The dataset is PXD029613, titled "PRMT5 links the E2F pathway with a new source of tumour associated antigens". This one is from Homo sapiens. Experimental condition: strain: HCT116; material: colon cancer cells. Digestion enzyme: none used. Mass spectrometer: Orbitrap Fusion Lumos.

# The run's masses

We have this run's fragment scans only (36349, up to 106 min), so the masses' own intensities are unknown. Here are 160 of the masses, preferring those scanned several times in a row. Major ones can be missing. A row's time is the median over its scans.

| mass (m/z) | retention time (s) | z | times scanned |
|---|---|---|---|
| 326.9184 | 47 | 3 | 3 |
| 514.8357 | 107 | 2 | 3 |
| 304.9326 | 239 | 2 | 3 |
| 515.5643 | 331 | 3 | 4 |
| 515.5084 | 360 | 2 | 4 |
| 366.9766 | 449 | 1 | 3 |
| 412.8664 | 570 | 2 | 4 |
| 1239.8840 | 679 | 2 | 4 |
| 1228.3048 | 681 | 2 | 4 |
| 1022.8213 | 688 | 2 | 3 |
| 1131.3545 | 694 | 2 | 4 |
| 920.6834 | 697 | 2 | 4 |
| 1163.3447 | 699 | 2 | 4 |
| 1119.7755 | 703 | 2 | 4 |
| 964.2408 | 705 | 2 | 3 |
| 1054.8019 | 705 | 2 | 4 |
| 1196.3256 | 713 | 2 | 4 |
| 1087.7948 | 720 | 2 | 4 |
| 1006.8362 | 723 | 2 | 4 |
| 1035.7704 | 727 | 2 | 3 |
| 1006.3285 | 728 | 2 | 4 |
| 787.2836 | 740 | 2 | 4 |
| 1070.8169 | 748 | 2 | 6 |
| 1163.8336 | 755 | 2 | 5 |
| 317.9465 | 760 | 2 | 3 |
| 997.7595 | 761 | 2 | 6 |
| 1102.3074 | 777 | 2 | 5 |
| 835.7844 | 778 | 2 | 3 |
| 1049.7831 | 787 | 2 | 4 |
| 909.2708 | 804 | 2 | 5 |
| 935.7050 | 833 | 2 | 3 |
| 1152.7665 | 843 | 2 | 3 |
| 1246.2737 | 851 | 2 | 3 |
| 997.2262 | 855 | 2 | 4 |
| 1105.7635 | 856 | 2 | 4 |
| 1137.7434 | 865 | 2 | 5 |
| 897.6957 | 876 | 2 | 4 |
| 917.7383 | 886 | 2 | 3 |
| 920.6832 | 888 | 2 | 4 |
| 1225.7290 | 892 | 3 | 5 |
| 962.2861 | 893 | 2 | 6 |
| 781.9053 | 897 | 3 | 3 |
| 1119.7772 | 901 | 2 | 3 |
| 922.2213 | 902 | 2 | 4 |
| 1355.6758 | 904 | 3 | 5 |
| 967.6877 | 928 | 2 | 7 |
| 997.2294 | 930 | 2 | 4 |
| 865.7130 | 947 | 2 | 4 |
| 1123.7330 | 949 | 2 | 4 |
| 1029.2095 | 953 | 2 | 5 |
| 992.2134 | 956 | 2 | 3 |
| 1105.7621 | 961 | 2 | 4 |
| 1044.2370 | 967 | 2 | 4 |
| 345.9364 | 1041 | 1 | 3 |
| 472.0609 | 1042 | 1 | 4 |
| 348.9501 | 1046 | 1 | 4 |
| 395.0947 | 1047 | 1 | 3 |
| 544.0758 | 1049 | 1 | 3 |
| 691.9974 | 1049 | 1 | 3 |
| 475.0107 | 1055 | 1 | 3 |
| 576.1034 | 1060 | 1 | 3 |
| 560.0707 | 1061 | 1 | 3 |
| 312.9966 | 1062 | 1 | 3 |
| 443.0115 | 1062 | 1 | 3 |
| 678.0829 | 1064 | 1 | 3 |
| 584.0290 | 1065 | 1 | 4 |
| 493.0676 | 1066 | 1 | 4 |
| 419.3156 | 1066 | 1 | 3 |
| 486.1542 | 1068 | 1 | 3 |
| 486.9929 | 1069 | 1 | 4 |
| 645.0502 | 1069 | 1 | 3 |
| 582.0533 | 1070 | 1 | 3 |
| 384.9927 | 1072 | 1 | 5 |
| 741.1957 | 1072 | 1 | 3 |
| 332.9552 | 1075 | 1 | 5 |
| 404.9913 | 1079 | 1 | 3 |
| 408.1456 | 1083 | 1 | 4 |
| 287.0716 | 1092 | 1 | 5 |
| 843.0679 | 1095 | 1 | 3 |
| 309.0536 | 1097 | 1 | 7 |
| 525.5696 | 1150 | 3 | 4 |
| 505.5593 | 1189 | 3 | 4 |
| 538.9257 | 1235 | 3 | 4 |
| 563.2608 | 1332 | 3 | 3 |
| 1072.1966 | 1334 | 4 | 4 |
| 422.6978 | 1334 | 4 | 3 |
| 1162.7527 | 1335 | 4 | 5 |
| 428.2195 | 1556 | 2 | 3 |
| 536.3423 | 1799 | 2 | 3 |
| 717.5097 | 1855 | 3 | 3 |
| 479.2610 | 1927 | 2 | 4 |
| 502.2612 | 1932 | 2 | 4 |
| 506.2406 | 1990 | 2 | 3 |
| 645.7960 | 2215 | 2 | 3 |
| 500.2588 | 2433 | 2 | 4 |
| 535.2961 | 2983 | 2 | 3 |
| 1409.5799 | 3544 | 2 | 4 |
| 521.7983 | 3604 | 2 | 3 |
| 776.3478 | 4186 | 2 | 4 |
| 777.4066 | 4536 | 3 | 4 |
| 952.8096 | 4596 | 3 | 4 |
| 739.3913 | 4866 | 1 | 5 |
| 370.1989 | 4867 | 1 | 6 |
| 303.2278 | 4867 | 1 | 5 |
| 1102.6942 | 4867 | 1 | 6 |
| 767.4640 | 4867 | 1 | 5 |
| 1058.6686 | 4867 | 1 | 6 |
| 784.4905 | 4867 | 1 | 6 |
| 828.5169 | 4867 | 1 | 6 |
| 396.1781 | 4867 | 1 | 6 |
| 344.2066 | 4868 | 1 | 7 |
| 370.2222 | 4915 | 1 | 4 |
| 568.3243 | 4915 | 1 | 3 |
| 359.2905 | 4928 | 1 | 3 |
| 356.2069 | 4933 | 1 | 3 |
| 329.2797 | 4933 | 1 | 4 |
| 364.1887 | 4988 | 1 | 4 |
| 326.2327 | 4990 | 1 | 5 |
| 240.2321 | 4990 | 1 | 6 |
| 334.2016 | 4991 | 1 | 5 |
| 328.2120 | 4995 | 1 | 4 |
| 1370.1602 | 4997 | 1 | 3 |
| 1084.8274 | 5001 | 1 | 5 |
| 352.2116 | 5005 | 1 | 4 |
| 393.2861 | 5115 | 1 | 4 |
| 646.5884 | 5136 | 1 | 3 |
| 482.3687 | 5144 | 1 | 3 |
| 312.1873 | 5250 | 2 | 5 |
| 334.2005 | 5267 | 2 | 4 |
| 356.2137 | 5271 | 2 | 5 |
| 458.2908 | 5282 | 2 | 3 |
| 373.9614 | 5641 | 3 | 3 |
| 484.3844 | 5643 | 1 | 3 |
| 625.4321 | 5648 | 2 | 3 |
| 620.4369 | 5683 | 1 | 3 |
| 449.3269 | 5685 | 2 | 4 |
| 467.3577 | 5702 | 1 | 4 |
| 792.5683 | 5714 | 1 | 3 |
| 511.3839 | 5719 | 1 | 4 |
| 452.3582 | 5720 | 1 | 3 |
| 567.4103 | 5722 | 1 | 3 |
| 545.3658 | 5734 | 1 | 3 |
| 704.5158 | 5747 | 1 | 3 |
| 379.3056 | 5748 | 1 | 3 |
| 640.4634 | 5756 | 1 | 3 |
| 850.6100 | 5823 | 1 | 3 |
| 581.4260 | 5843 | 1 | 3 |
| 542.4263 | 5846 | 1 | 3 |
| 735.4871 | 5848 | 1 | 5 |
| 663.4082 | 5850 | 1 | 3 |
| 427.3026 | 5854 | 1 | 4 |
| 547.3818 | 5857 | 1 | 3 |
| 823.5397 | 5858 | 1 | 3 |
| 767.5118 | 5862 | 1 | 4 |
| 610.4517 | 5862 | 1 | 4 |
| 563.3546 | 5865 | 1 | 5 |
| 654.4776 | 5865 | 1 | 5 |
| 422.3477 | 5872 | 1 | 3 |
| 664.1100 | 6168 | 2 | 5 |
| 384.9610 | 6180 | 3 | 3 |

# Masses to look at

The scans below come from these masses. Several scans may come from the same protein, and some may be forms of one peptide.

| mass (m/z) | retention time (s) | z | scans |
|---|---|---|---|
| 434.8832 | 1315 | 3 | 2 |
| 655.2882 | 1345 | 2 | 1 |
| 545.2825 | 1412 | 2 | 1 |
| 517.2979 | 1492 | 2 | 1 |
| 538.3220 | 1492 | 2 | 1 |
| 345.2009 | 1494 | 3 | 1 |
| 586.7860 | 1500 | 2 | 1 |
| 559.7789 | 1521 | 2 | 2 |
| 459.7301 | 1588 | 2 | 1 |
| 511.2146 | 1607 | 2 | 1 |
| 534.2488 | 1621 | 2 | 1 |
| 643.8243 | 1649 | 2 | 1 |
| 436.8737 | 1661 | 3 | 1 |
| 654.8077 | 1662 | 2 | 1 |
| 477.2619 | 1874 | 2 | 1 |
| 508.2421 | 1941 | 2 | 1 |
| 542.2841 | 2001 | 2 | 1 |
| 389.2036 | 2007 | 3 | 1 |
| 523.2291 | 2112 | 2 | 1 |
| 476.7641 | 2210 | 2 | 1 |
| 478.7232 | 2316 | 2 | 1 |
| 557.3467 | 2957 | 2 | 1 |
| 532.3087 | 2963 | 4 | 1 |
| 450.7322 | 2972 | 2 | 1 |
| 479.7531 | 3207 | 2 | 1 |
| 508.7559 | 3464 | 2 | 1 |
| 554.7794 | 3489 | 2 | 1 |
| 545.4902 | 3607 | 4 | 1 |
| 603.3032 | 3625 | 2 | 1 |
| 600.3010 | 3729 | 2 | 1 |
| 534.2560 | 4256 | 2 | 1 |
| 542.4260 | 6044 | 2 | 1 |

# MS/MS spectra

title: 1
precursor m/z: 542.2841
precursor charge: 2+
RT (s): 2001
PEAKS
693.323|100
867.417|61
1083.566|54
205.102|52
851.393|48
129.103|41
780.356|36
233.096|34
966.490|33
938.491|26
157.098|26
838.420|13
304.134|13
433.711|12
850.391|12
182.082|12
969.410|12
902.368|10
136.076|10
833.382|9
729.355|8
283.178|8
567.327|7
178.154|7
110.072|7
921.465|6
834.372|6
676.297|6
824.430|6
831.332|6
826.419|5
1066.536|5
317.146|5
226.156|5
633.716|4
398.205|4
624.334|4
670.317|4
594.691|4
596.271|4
Ions assigned: 824.43 y7+, 624.33 b5+, 867.42 b7+ +EN, 966.49 b8+ +V, 693.32 y6-H2O+, 850.39 b7-NH3+, 938.49 a8+, 1083.57 precursor+, 110.07 H immonium
Rank 1: KMLNHENVV
Confidence in the match: 0.98
Could also be: nothing close

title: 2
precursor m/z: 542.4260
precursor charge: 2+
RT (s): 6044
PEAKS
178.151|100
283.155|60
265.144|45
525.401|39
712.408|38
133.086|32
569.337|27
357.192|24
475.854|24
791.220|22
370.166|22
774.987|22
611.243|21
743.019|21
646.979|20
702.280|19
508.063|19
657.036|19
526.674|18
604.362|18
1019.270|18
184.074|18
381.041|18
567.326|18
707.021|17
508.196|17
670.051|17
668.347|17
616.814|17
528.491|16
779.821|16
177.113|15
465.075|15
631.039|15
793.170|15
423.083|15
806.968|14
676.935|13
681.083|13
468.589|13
Ions assigned: nothing assigned
Rank 1: no peptide assigned

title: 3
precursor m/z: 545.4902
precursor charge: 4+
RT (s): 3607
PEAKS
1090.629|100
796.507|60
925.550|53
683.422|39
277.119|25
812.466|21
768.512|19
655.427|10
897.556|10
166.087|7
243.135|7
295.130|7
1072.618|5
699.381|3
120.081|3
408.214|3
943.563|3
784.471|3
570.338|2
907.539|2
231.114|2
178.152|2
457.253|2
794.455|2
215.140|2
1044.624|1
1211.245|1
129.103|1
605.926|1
Ions assigned: nothing assigned
Rank 1: unassigned

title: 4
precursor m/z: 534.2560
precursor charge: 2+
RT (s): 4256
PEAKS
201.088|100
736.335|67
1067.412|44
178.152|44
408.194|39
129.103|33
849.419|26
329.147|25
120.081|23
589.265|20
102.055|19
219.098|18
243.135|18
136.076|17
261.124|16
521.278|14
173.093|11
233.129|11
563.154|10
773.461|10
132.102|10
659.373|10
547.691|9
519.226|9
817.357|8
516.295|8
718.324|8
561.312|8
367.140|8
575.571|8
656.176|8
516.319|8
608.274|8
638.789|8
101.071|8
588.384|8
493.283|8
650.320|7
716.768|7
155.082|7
Ions assigned: 219.10 y2+ +EA, 201.09 b2+ +AE, 329.15 b3+ +Q, 589.27 b5+ +PY, 736.34 b6+ +F, 849.42 b7+ +I, 408.19 b4-H2O+, 718.32 b6-H2O+, 173.09 a2+, 233.13 internal PY-CO, 243.14 internal IE, 261.12 internal PY, 521.28 internal PYFI, 650.32 internal PYFIE, 101.07 Q immonium, 102.06 E immonium, 120.08 F immonium, 136.08 Y immonium
Rank 1: AEQPYFIEA
Confidence in the match: 0.95
Could also be: nothing close

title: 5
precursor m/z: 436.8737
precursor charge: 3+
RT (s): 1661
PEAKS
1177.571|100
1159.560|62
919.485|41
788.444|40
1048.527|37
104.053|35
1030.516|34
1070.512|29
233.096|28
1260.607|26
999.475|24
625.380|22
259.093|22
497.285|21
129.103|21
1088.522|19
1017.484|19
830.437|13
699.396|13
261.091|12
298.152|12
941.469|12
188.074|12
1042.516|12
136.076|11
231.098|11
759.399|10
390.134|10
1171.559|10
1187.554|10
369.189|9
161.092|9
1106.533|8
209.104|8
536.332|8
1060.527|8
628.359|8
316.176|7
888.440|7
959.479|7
Ions assigned: 161.09 y2+ +AA, 298.15 y3+ +H, 369.19 y4+ +A, 497.29 y5+ +K, 625.38 y6+ +K, 788.44 y7+ +Y, 919.49 y8+ +M, 1048.53 y9+ +E, 1177.57 y10+ +E, 261.09 b2+ +ME, 390.13 b3+ +E, 1030.52 y9-H2O+, 1159.56 y10-H2O+, 233.10 a2+, 209.10 internal AH, 231.10 internal EE-CO, 259.09 internal EE, 104.05 M immonium, 136.08 Y immonium
Rank 1: MEEMYKKAHAA
Confidence in the match: 0.99
Could also be: nothing close

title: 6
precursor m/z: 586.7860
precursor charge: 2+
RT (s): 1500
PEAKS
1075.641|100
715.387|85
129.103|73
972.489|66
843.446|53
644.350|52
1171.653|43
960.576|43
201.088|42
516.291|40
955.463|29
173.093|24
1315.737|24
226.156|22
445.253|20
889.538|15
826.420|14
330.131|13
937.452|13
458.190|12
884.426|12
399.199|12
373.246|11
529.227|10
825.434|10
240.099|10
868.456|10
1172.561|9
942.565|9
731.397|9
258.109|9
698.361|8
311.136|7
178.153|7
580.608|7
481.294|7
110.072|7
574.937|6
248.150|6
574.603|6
Ions assigned: 445.25 y4+, 516.29 y5+ +A, 644.35 y6+ +Q, 715.39 y7+ +A, 843.45 y8+ +Q, 972.49 y9+ +E, 201.09 b2+ +AE, 330.13 b3+ +E, 458.19 b4+ +Q, 529.23 b5+ +A, 884.43 b8+ +QAR, 955.46 b9+ +A, 698.36 y7-NH3+, 826.42 y8-NH3+, 937.45 b9-H2O+, 173.09 a2+, 240.10 internal EQ-H2O, 258.11 internal EQ, 399.20 internal QAQA
Rank 1: AEEQAQARAQA
Confidence in the match: 0.99
Could also be: nothing close

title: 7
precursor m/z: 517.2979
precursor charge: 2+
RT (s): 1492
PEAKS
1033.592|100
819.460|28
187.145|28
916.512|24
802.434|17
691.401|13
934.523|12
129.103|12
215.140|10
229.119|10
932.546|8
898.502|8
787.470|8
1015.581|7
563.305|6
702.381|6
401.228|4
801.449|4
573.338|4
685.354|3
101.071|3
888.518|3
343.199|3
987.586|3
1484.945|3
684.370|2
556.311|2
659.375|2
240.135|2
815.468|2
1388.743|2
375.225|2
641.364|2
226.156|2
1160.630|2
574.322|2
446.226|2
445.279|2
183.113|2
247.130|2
Ions assigned: 247.13 y2+ +EV, 375.23 y3+ +K, 563.31 y5+ +ST, 691.40 y6+ +K, 819.46 y7+ +Q, 932.55 y8+ +L, 215.14 b2+ +TL, 343.20 b3+ +Q, 659.38 b6+ +KST, 787.47 b7+ +K, 916.51 b8+ +E, 229.12 y2-H2O+, 801.45 y7-H2O+, 802.43 y7-NH3+, 401.23 y7-H2O++, 641.36 b6-H2O+, 898.50 b8-H2O+, 187.15 a2+, 888.52 a8+, 1033.59 precursor+, 445.28 internal KSTK, 446.23 internal STKE, 101.07 Q immonium
Rank 1: TLQKSTKEV
Confidence in the match: 0.99
Could also be: nothing close

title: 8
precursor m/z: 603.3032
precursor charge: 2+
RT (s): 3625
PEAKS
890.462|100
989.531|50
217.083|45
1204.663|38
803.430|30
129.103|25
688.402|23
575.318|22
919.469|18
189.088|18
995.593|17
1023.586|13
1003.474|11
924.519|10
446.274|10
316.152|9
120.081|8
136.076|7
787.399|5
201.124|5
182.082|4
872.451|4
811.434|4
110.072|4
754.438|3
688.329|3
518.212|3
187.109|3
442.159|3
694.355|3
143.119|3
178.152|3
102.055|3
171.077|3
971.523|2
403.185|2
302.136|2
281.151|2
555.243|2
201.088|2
Ions assigned: 446.27 y4+, 575.32 y5+ +E, 688.40 y6+ +I, 803.43 y7+ +D, 890.46 y8+ +S, 989.53 y9+ +V, 217.08 b2+ +SE, 316.15 b3+ +V, 403.19 b4+ +S, 518.21 b5+ +D, 1003.47 b9+, 872.45 y8-H2O+, 971.52 y9-H2O+, 189.09 a2+, 187.11 internal VS, 302.14 internal VSD, 102.06 E immonium
Rank 1: SEVSDIESRIA
Confidence in the match: 0.99
Could also be: nothing close

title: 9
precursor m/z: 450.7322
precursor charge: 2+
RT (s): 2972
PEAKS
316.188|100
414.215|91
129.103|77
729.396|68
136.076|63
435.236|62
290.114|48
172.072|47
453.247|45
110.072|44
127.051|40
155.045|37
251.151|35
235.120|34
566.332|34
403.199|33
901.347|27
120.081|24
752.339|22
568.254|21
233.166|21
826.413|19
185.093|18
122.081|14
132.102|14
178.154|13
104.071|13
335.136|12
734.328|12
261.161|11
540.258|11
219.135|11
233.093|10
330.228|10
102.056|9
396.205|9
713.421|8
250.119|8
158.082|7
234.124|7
Ions assigned: 132.10 y1+ +L, 219.14 y2+ +S, 316.19 y3+ +P, 453.25 y4+ +H, 566.33 y5+ +L, 729.40 y6+ +Y, 172.07 b2+ +GN, 335.14 b3+ +Y, 435.24 y4-H2O+, 826.41 y7-NH3+, 155.05 b2-NH3+, 568.25 b5-NH3+, 752.34 b7-NH3+, 185.09 internal PS, 235.12 internal HP, 251.15 internal LH, 414.22 internal YLH, 110.07 H immonium, 136.08 Y immonium
Rank 1: GNYLHPSL
Confidence in the match: 0.99
Could also be: nothing close

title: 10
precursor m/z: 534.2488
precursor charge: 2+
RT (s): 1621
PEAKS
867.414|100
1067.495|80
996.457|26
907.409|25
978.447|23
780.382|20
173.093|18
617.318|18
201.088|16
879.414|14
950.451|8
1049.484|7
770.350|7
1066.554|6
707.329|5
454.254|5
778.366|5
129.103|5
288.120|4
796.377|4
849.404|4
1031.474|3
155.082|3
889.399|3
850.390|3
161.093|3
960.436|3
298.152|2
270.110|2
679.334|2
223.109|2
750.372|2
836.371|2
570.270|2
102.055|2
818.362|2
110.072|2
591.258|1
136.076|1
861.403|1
Ions assigned: 161.09 y2+ +AA, 298.15 y3+ +H, 454.25 y4+ +R, 617.32 y5+ +Y, 780.38 y6+ +Y, 867.41 y7+ +S, 996.46 y8+ +E, 201.09 b2+ +AE, 288.12 b3+ +S, 770.35 b6+ +YYR, 907.41 b7+ +H, 978.45 b8+ +A, 849.40 y7-H2O+, 850.39 y7-NH3+, 270.11 b3-H2O+, 889.40 b7-H2O+, 960.44 b8-H2O+, 173.09 a2+, 879.41 a7+, 950.45 a8+, 1067.50 precursor+, 570.27 internal SYYR, 102.06 E immonium, 110.07 H immonium, 136.08 Y immonium
Rank 1: AESYYRHAA
Confidence in the match: 0.99
Could also be: nothing close

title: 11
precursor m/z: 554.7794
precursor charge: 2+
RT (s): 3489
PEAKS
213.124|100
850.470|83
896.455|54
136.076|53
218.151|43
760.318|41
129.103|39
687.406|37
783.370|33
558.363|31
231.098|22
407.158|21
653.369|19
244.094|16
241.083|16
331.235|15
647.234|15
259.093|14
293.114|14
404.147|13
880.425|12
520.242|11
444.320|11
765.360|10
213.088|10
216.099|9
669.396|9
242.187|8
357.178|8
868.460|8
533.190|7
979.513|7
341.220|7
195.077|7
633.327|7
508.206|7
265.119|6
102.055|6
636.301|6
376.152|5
Ions assigned: 218.15 y2+ +KA, 331.24 y3+ +L, 444.32 y4+ +L, 558.36 y5+ +N, 687.41 y6+ +E, 850.47 y7+ +Y, 979.51 y8+ +E, 259.09 b2+ +EE, 669.40 y6-H2O+, 241.08 b2-H2O+, 404.15 b3-H2O+, 533.19 b4-H2O+, 647.23 b5-H2O+, 760.32 b6-H2O+, 102.06 a1+, 231.10 a2+, 242.19 internal LK, 265.12 internal EY-CO, 293.11 internal EY, 341.22 internal NLL, 357.18 internal ENL, 520.24 internal YENL, 136.08 Y immonium
Rank 1: EEYENLLKA
Confidence in the match: 0.99
Could also be: nothing close
Apparently also in the isolation window: NEYTKFIPP (2+, m/z 554.79): 213.12 y2+, 244.09 b2+, 407.16 b3+, 508.21 b4+, 636.30 b5+, 783.37 b6+, 896.46 b7+

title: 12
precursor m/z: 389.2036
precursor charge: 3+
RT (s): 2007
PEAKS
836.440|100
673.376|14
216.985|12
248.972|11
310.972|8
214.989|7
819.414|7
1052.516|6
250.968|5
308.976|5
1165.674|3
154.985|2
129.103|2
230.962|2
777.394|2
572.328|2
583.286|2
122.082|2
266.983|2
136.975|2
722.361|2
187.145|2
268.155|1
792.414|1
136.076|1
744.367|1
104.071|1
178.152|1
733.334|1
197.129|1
Ions assigned: 583.29 y5+, 836.44 y7+ +PR, 1052.52 y9+ +TD, 722.36 y6-NH3+, 819.41 y7-NH3+, 197.13 b2-H2O+, 187.15 a2+, 136.08 Y immonium
Rank 1: ITDPRSGRTY
Confidence in the match: 0.90
Could also be: nothing close

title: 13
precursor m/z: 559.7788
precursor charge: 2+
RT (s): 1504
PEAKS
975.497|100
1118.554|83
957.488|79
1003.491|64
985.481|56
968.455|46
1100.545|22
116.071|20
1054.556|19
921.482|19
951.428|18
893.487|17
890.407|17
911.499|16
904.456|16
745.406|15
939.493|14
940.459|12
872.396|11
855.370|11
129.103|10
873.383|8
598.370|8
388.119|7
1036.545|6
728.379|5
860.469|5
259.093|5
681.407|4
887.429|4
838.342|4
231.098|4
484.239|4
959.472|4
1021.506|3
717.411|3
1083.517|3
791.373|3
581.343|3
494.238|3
Ions assigned: 116.07 y1+ +P, 860.47 y7+, 259.09 b2+ +EE, 890.41 b7+, 1003.49 b8+ +I, 388.12 b3-H2O+, 872.40 b7-H2O+, 873.38 b7-NH3+, 939.49 b8-CH4SO+, 985.48 b8-H2O+, 231.10 a2+, 975.50 a8+, 1118.55 precursor+
Rank 1: EEM[Oxidation]KKNNIP
Confidence in the match: 0.90
Could also be: nothing close

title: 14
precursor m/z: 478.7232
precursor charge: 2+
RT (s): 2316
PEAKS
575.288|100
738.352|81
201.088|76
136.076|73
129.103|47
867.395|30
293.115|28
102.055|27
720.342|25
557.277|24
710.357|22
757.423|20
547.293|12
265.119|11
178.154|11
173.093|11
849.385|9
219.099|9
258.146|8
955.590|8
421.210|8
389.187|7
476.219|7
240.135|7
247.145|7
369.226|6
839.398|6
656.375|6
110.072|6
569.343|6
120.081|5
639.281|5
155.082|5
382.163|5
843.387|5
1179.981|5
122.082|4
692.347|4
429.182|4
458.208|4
Ions assigned: 219.10 y2+ +EA, 382.16 y3+ +Y, 258.15 b2+ +KE, 389.19 b3+ +M, 476.22 b4+ +S, 575.29 b5+ +V, 738.35 b6+ +Y, 867.40 b7+ +E, 201.09 y2-H2O+, 240.14 b2-H2O+, 458.21 b4-H2O+, 557.28 b5-H2O+, 720.34 b6-H2O+, 849.39 b7-H2O+, 547.29 a5+, 710.36 a6+, 839.40 a7+, 265.12 internal YE-CO, 293.12 internal YE, 102.06 E immonium, 136.08 Y immonium
Rank 1: KEMSVYEA
Confidence in the match: 0.99
Could also be: nothing close

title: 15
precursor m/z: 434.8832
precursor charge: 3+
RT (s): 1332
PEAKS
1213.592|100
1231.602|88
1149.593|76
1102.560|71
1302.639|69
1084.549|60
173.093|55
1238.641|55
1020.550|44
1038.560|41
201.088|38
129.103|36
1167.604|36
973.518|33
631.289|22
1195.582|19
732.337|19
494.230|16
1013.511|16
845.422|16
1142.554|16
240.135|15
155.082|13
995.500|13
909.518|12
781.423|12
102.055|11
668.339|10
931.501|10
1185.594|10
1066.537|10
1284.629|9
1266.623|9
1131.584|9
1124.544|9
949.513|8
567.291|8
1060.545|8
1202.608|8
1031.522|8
Ions assigned: 494.23 y4+, 631.29 y5+ +H, 732.34 y6+ +T, 845.42 y7+ +L, 973.52 y8+ +K, 1102.56 y9+ +E, 1231.60 y10+ +E, 201.09 b2+ +AE, 1084.55 b9+, 1213.59 b10+ +E, 567.29 y5-CH4SO+, 668.34 y6-CH4SO+, 781.42 y7-CH4SO+, 909.52 y8-CH4SO+, 1038.56 y9-CH4SO+, 1167.60 y10-CH4SO+, 1020.55 b9-CH4SO+, 1066.54 b9-H2O+, 1149.59 b10-CH4SO+, 1195.58 b10-H2O+, 173.09 a2+, 1185.59 a10+, 1302.64 precursor+, 102.06 E immonium
Rank 1: AEEKLTHKM[Oxidation]EA
Confidence in the match: 0.99
Could also be: nothing close

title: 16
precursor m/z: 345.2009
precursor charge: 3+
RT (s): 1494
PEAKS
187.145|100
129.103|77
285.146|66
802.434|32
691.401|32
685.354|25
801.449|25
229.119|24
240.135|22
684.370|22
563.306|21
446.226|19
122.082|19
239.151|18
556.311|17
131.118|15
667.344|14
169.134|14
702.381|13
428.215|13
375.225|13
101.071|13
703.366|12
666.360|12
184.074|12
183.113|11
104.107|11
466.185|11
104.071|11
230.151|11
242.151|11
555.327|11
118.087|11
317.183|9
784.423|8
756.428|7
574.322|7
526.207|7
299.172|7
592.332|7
Same neutral mass as scan 7, in a different charge state and at about the same time. Recurring here: that scan's y3+, y5+ and y6+.
Ions assigned: 118.09 y1+ +V, 375.23 y3+ +KE, 563.31 y5+ +ST, 691.40 y6+ +K, 229.12 y2-H2O+, 801.45 y7-H2O+, 802.43 y7-NH3+, 187.15 a2+, 299.17 internal KST-H2O, 317.18 internal KST, 446.23 internal STKE, 101.07 Q immonium
Rank 1: TLQKSTKEV
Confidence in the match: 0.99
Could also be: nothing close

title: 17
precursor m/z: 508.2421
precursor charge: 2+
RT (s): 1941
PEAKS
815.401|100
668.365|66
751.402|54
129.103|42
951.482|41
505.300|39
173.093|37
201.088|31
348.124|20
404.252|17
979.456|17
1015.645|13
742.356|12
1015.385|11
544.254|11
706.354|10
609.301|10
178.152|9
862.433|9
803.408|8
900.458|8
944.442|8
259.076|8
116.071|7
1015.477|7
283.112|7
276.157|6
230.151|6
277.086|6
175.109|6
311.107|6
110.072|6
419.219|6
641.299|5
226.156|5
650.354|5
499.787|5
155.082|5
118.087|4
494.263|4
Ions assigned: 118.09 y1+ +V, 175.11 y2+ +G, 276.16 y3+ +T, 404.25 y4+ +K, 505.30 y5+ +T, 668.37 y6+ +Y, 815.40 y7+ +M[Oxidation], 944.44 y8+ +E, 201.09 b2+ +AE, 348.12 b3+ +M[Oxidation], 650.35 y6-H2O+, 751.40 y7-CH4SO+, 173.09 a2+, 1015.48 precursor+, 230.15 internal TK, 259.08 internal EM[Oxidation]-H2O, 277.09 internal EM[Oxidation], 283.11 internal M[Oxidation]Y-CO, 311.11 internal M[Oxidation]Y, 494.26 internal YTKT
Rank 1: AEM[Oxidation]YTKTGV
Confidence in the match: 0.99
Could also be: nothing close

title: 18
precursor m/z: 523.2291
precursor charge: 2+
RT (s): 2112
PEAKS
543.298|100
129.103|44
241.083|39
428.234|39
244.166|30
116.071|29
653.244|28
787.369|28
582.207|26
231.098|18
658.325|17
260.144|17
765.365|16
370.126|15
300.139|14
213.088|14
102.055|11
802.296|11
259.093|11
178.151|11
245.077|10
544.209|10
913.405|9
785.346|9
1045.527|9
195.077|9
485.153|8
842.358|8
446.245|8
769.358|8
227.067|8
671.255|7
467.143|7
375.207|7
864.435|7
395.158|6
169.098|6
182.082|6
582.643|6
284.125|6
Ions assigned: 116.07 y1+ +P, 244.17 y2+ +K, 375.21 y3+ +M, 446.25 y4+ +A, 543.30 y5+ +P, 658.33 y6+ +D, 787.37 y7+ +E, 259.09 b2+ +EE, 671.26 b6+, 802.30 b7+ +M, 428.23 y4-H2O+, 769.36 y7-H2O+, 241.08 b2-H2O+, 370.13 b3-H2O+, 485.15 b4-H2O+, 582.21 b5-H2O+, 653.24 b6-H2O+, 102.06 a1+, 231.10 a2+, 169.10 internal PA, 213.09 internal DP, 227.07 internal ED-H2O, 245.08 internal ED, 260.14 internal MK, 284.13 internal DPA, 300.14 internal PAM
Rank 1: EEEDPAMKP
Confidence in the match: 0.99
Could also be: nothing close

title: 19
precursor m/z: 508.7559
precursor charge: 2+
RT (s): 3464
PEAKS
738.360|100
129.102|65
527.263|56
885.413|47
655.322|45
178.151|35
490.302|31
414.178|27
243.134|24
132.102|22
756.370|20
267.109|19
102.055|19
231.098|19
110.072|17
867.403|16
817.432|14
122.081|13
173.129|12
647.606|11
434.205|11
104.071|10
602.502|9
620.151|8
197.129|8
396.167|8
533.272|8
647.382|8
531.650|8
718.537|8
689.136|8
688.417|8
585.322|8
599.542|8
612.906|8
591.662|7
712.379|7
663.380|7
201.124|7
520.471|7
Ions assigned: 132.10 y1+ +I, 267.11 b2+ +HE, 414.18 b3+ +F, 527.26 b4+ +L, 655.32 b5+ +Q, 756.37 b6+ +T, 885.41 b7+ +E, 243.13 y2-H2O+, 585.32 y5-H2O+, 396.17 b3-H2O+, 738.36 b6-H2O+, 867.40 b7-H2O+, 434.21 b7-H2O++, 231.10 internal TE, 102.06 E immonium, 110.07 H immonium
Rank 1: HEFLQTEI
Confidence in the match: 0.95
Could also be: nothing close

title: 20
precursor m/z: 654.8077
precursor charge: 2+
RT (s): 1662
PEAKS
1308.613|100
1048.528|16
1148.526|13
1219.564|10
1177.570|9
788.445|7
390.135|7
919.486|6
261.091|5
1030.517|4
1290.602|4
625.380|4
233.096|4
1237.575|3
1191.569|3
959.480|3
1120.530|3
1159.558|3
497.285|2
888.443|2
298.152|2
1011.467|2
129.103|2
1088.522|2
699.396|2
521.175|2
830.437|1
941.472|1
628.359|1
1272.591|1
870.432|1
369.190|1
The same neutral mass as scan 5, at another charge and at about the same time. The peaks in common include scan 5's y3+, y4+, y5+, y6+, y7+, y8+, y9+ and y10+.
Ions assigned: 298.15 y3+ +HAA, 369.19 y4+ +A, 497.29 y5+ +K, 625.38 y6+ +K, 788.45 y7+ +Y, 919.49 y8+ +M, 1048.53 y9+ +E, 1177.57 y10+ +E, 261.09 b2+ +ME, 390.14 b3+ +E, 521.18 b4+ +M, 1011.47 b8+, 1148.53 b9+ +H, 1219.56 b10+ +A, 1030.52 y9-H2O+, 1159.56 y10-H2O+, 233.10 a2+, 1120.53 a9+, 1191.57 a10+, 1308.61 precursor+
Rank 1: MEEMYKKAHAA
Confidence in the match: 0.99
Could also be: nothing close

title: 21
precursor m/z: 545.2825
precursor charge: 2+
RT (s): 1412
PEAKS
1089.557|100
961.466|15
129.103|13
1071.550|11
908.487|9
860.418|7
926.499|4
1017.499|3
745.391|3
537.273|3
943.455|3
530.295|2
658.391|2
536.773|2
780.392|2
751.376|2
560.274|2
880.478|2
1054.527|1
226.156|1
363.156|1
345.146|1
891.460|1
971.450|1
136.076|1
Ions assigned: 345.15 y2+ +YY, 560.27 y4+ +KS, 745.39 y6+ +GK, 860.42 y7+ +D, 961.47 y8+ +T, 530.30 b5+, 658.39 b6+ +K, 908.49 b8+ +SY, 943.46 y8-H2O+, 891.46 b8-NH3+, 536.77 precursor-NH3++, 1089.56 precursor+, 136.08 Y immonium
Rank 1: KTDGKKSYY
Confidence in the match: 0.99
Could also be: nothing close

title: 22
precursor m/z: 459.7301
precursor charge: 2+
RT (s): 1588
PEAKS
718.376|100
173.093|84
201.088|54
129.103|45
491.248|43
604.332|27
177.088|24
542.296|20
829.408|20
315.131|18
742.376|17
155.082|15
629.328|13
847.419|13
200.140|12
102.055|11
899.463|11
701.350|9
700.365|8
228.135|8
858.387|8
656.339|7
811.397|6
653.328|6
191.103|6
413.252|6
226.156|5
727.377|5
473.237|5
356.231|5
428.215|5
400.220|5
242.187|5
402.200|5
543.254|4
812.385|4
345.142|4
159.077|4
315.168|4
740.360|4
Ions assigned: 177.09 y2+ +SA, 491.25 y5+ +KGE, 604.33 y6+ +L, 718.38 y7+ +N, 847.42 y8+ +E, 201.09 b2+ +AE, 315.13 b3+ +N, 428.22 b4+ +L, 742.38 b7+ +KGE, 829.41 b8+ +S, 159.08 y2-H2O+, 345.14 y4-H2O+, 473.24 y5-H2O+, 700.37 y7-H2O+, 701.35 y7-NH3+, 811.40 b8-H2O+, 812.39 b8-NH3+, 173.09 a2+, 400.22 a4+, 200.14 internal NL-CO, 228.14 internal NL, 242.19 internal LK, 315.17 internal KGE, 356.23 internal NLK, 402.20 internal KGES, 413.25 internal NLKG, 102.06 E immonium
Rank 1: AENLKGESA
Confidence in the match: 0.99
Could also be: nothing close

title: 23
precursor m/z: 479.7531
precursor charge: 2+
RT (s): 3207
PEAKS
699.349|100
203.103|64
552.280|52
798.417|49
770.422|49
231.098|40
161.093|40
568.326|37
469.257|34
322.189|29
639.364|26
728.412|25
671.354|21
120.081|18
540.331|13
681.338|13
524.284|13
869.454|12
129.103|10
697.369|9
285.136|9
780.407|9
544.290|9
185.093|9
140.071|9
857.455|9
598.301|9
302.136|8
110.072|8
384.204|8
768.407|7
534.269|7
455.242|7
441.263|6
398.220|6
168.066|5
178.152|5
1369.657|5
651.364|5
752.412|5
Ions assigned: 161.09 y2+ +AA, 544.29 y5+ +HFV, 728.41 y7+ +AL, 857.46 y8+ +E, 231.10 b2+ +TE, 302.14 b3+ +A, 552.28 b5+ +LH, 699.35 b6+ +F, 798.42 b7+ +V, 869.45 b8+ +A, 534.27 b5-H2O+, 681.34 b6-H2O+, 780.41 b7-H2O+, 203.10 a2+, 524.28 a5+, 671.35 a6+, 770.42 a7+, 285.14 internal HF, 322.19 internal ALH, 384.20 internal HFV, 398.22 internal LHF, 455.24 internal HFVA, 469.26 internal ALHF, 110.07 H immonium, 120.08 F immonium
Rank 1: TEALHFVAA
Confidence in the match: 0.99
Could also be: nothing close

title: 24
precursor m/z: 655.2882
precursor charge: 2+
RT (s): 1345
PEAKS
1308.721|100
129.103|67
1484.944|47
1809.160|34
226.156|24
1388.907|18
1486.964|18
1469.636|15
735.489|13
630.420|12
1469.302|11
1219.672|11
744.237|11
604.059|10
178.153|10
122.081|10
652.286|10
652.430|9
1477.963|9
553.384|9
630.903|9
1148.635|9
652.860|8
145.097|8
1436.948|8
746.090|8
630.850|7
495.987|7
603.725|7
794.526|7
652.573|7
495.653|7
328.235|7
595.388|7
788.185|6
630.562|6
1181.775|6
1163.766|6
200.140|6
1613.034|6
Ions assigned: nothing assigned
Rank 1: none found

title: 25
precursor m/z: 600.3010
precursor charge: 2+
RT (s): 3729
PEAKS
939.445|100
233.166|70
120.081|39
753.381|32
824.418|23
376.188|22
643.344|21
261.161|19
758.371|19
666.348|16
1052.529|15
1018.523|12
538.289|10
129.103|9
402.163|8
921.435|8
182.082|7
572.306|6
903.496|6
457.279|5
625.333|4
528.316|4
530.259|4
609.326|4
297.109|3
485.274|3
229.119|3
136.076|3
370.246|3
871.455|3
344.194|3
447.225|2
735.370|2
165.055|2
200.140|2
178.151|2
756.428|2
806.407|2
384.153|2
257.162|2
Ions assigned: 182.08 y1+ +Y, 297.11 y2+ +D, 538.29 y4+ +KL, 609.33 y5+ +A, 666.35 y6+ +G, 753.38 y7+ +S, 824.42 y8+ +A, 939.45 y9+ +D, 1052.53 y10+ +L, 261.16 b2+ +FL, 376.19 b3+ +D, 447.23 b4+ +A, 903.50 b9+, 1018.52 b10+ +D, 735.37 y7-H2O+, 806.41 y8-H2O+, 921.44 y9-H2O+, 233.17 a2+, 200.14 internal AK, 229.12 internal LD, 257.16 internal GAK, 344.19 internal SGAK, 370.25 internal GAKL, 120.08 F immonium, 136.08 Y immonium
Rank 1: FLDASGAKLDY
Confidence in the match: 0.99
Could also be: nothing close

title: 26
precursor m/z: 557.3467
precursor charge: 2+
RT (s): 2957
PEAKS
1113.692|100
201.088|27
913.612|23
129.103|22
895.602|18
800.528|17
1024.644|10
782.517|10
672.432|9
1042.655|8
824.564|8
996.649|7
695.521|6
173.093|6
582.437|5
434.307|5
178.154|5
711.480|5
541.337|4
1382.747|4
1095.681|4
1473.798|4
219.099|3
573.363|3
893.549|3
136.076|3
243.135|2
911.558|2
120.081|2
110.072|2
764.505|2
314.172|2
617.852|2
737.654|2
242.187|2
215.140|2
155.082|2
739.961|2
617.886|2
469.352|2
Ions assigned: 219.10 y2+ +EA, 573.36 y5+ +KLI, 672.43 y6+ +V, 800.53 y7+ +K, 913.61 y8+ +I, 1042.66 y9+ +E, 201.09 b2+ +AE, 314.17 b3+ +I, 541.34 b5+ +KV, 782.52 b7+ +KL, 895.60 b8+ +I, 1024.64 b9+ +E, 764.51 b7-H2O+, 173.09 a2+, 996.65 a9+, 1113.69 precursor+, 215.14 internal EI-CO, 242.19 internal IK, 243.14 internal EI, 469.35 internal IKVK
Rank 1: AEIKVKLIEA
Confidence in the match: 0.99
Could also be: nothing close

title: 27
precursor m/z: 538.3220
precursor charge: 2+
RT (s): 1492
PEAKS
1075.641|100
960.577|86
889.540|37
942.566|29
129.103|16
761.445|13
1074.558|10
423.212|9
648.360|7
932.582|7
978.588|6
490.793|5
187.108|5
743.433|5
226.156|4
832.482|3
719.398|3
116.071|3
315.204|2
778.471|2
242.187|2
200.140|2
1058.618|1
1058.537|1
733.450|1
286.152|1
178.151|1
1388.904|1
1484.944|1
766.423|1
Ions assigned: 116.07 y1+ +P, 187.11 y2+ +A, 315.20 y3+ +K, 286.15 b2+ +RE, 423.21 b3+ +H, 648.36 b5+ +PK, 761.45 b6+ +L, 889.54 b7+ +K, 960.58 b8+ +A, 743.43 b6-H2O+, 942.57 b8-H2O+, 733.45 a6+, 932.58 a8+, 1075.64 precursor+, 200.14 internal KA, 226.16 internal PK, 242.19 internal KL
Rank 1: REHPKLKAP
Confidence in the match: 0.99
Could also be: nothing close

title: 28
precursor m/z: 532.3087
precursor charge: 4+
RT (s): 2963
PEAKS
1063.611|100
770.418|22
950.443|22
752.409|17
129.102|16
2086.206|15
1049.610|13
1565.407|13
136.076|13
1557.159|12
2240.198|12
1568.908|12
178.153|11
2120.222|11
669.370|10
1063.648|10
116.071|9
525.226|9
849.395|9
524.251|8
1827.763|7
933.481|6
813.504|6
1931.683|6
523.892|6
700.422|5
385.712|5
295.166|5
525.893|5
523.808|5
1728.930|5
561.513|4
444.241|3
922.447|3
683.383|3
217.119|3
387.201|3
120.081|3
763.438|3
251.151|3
Ions assigned: nothing assigned
Rank 1: none found

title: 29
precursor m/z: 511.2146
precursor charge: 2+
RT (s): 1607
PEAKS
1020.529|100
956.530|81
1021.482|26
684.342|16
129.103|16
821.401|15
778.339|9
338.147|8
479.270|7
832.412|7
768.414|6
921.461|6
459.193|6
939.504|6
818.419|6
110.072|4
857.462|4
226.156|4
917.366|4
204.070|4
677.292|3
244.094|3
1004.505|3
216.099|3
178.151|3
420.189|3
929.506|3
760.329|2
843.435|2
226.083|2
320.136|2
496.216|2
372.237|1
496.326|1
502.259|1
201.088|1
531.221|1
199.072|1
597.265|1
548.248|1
Ions assigned: 420.19 y3+ +HTY, 548.25 y4+ +Q, 677.29 y5+ +E, 778.34 y6+ +T, 244.09 b2+ +NE, 531.22 y4-NH3+, 760.33 y6-H2O+, 226.08 b2-H2O+, 216.10 a2+, 110.07 H immonium
Rank 1: NETEQHTY
Confidence in the match: 0.90
Could also be: nothing close

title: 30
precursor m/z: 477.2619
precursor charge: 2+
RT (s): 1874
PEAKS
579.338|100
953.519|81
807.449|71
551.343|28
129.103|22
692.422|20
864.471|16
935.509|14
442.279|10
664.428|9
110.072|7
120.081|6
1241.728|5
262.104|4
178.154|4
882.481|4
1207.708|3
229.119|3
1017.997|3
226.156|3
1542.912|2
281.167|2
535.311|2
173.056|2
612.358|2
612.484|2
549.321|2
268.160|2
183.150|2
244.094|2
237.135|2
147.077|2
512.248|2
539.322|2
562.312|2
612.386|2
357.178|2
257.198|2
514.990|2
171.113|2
Ions assigned: 147.08 y1+ +Q, 262.10 y2+ +D, 512.25 y4+ +HI, 442.28 b4+, 579.34 b5+ +H, 692.42 b6+ +I, 807.45 b7+ +D, 244.09 y2-H2O+, 357.18 y3-H2O+, 562.31 b5-NH3+, 281.17 b5-H2O++, 551.34 a5+, 664.43 a6+, 953.52 precursor+, 229.12 internal ID, 110.07 H immonium
Rank 1: KANKHIDQ
Confidence in the match: 0.95
Could also be: nothing close

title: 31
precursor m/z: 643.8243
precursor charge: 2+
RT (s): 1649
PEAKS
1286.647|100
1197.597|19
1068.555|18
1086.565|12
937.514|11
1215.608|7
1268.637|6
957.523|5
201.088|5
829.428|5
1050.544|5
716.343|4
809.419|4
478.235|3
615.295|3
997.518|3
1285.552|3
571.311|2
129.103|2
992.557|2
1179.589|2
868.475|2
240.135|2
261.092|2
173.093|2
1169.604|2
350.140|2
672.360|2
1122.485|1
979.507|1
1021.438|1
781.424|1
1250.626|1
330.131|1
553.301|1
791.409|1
Compared with scan 15, this peptide measures about 15.99 Da lighter. Recurring here: scan 15's b2+. Moved by the same mass: scan 15's b9+ to 1068.56, b10+ to 1197.60, y4+ to 478.24, y5+ to 615.30, y6+ to 716.34.
Ions assigned: 350.14 y3+ +MEA, 478.24 y4+ +K, 615.30 y5+ +H, 716.34 y6+ +T, 829.43 y7+ +L, 957.52 y8+ +K, 1086.57 y9+ +E, 1215.61 y10+ +E, 201.09 b2+ +AE, 330.13 b3+ +E, 571.31 b5+ +KL, 672.36 b6+ +T, 809.42 b7+ +H, 937.51 b8+ +K, 1068.56 b9+ +M, 1197.60 b10+ +E, 553.30 b5-H2O+, 791.41 b7-H2O+, 1050.54 b9-H2O+, 1179.59 b10-H2O+, 173.09 a2+, 781.42 a7+, 1169.60 a10+, 1286.65 precursor+, 261.09 internal ME
Rank 1: AEEKLTHKMEA
Confidence in the match: 0.99
Could also be: nothing close

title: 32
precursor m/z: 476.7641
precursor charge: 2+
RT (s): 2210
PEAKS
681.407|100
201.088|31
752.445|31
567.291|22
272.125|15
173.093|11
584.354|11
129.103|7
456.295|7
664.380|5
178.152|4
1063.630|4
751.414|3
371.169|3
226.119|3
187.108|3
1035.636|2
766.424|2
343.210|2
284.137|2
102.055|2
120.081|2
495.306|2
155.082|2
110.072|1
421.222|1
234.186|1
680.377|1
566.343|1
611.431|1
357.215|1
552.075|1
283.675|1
Ions assigned: 187.11 y2+ +PA, 343.21 y3+ +R, 456.30 y4+ +L, 584.35 y5+ +Q, 681.41 y6+ +P, 752.45 y7+ +A, 201.09 b2+ +AE, 272.13 b3+ +A, 766.42 b7+, 664.38 y6-NH3+, 173.09 a2+, 226.12 internal PQ, 495.31 internal PQLR, 102.06 E immonium
Rank 1: AEAPQLRPA
Confidence in the match: 0.99
Could also be: nothing close

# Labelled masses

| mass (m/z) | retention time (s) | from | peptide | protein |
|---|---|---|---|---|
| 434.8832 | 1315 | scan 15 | AEEKLTHKM[Oxidation]EA | STMN1 |
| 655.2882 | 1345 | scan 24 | unlabelled | - |
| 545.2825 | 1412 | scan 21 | KTDGKKSYY | DNMT1 |
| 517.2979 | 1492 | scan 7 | TLQKSTKEV | TRIM28 |
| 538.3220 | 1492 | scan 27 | REHPKLKAP | MALT1 |
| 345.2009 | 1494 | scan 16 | TLQKSTKEV | TRIM28 |
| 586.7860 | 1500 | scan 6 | AEEQAQARAQA | PLEC |
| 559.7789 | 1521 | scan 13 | EEM[Oxidation]KKNNIP | BZW1 |
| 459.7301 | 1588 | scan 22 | AENLKGESA | GOLGA2 |
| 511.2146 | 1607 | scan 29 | NETEQHTY | SMG7 |
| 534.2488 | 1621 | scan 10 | AESYYRHAA | SMG7 |
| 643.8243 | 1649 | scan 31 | AEEKLTHKMEA | STMN1 |
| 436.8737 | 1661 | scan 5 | MEEMYKKAHAA | RPL5 |
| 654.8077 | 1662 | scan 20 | MEEMYKKAHAA | RPL5 |
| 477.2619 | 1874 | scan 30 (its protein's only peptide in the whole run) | KANKHIDQ | GUCA1C (rests on one peptide) |
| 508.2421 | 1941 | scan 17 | AEM[Oxidation]YTKTGV | NQO2 |
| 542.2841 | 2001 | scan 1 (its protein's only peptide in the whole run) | KMLNHENVV | CHEK1 (rests on one peptide) |
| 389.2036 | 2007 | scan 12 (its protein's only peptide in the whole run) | ITDPRSGRTY | PLK3 (rests on one peptide) |
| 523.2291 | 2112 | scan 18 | EEEDPAMKP | TJP1 |
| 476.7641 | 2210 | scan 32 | AEAPQLRPA | KANK2 |
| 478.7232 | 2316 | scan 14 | KEMSVYEA | PLEC |
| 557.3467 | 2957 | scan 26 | AEIKVKLIEA | NCAPG |
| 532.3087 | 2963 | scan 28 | unlabelled | - |
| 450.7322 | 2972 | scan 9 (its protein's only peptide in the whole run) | GNYLHPSL | SFSWAP (rests on one peptide) |
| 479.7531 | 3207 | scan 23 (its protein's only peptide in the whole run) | TEALHFVAA | CENPB (rests on one peptide) |
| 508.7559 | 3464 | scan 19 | HEFLQTEI | DNMT1 |
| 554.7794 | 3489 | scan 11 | EEYENLLKA | DSP |
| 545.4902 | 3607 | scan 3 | unlabelled | - |
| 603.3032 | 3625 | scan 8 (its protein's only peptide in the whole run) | SEVSDIESRIA | MLPH (rests on one peptide) |
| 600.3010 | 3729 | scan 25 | FLDASGAKLDY | BZW1 |
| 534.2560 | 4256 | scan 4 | AEQPYFIEA | TTC21B |
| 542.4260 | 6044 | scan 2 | unlabelled | - |

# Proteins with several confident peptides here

- Scans 6 and 14: 2 peptides of Plectin (PLEC, Q15149). These scans cover residues 2258-2268 and 4287-4294 of its 4684 residues.
- Scans 10 and 29: 2 peptides of Nonsense-mediated mRNA decay factor SMG7 (SMG7, Q92540). These scans cover residues 171-179 and 313-320 of its 1137 residues.
- Scans 13 and 25: 2 peptides of eIF5-mimic protein 2 (BZW1, Q7L1Q6). These scans cover residues 53-63 and 280-288 of its 419 residues.
- Scans 19 and 21: 2 peptides of DNA (cytosine-5)-methyltransferase 1 (DNMT1, P26358). These scans cover residues 50-57 and 739-747 of its 1616 residues.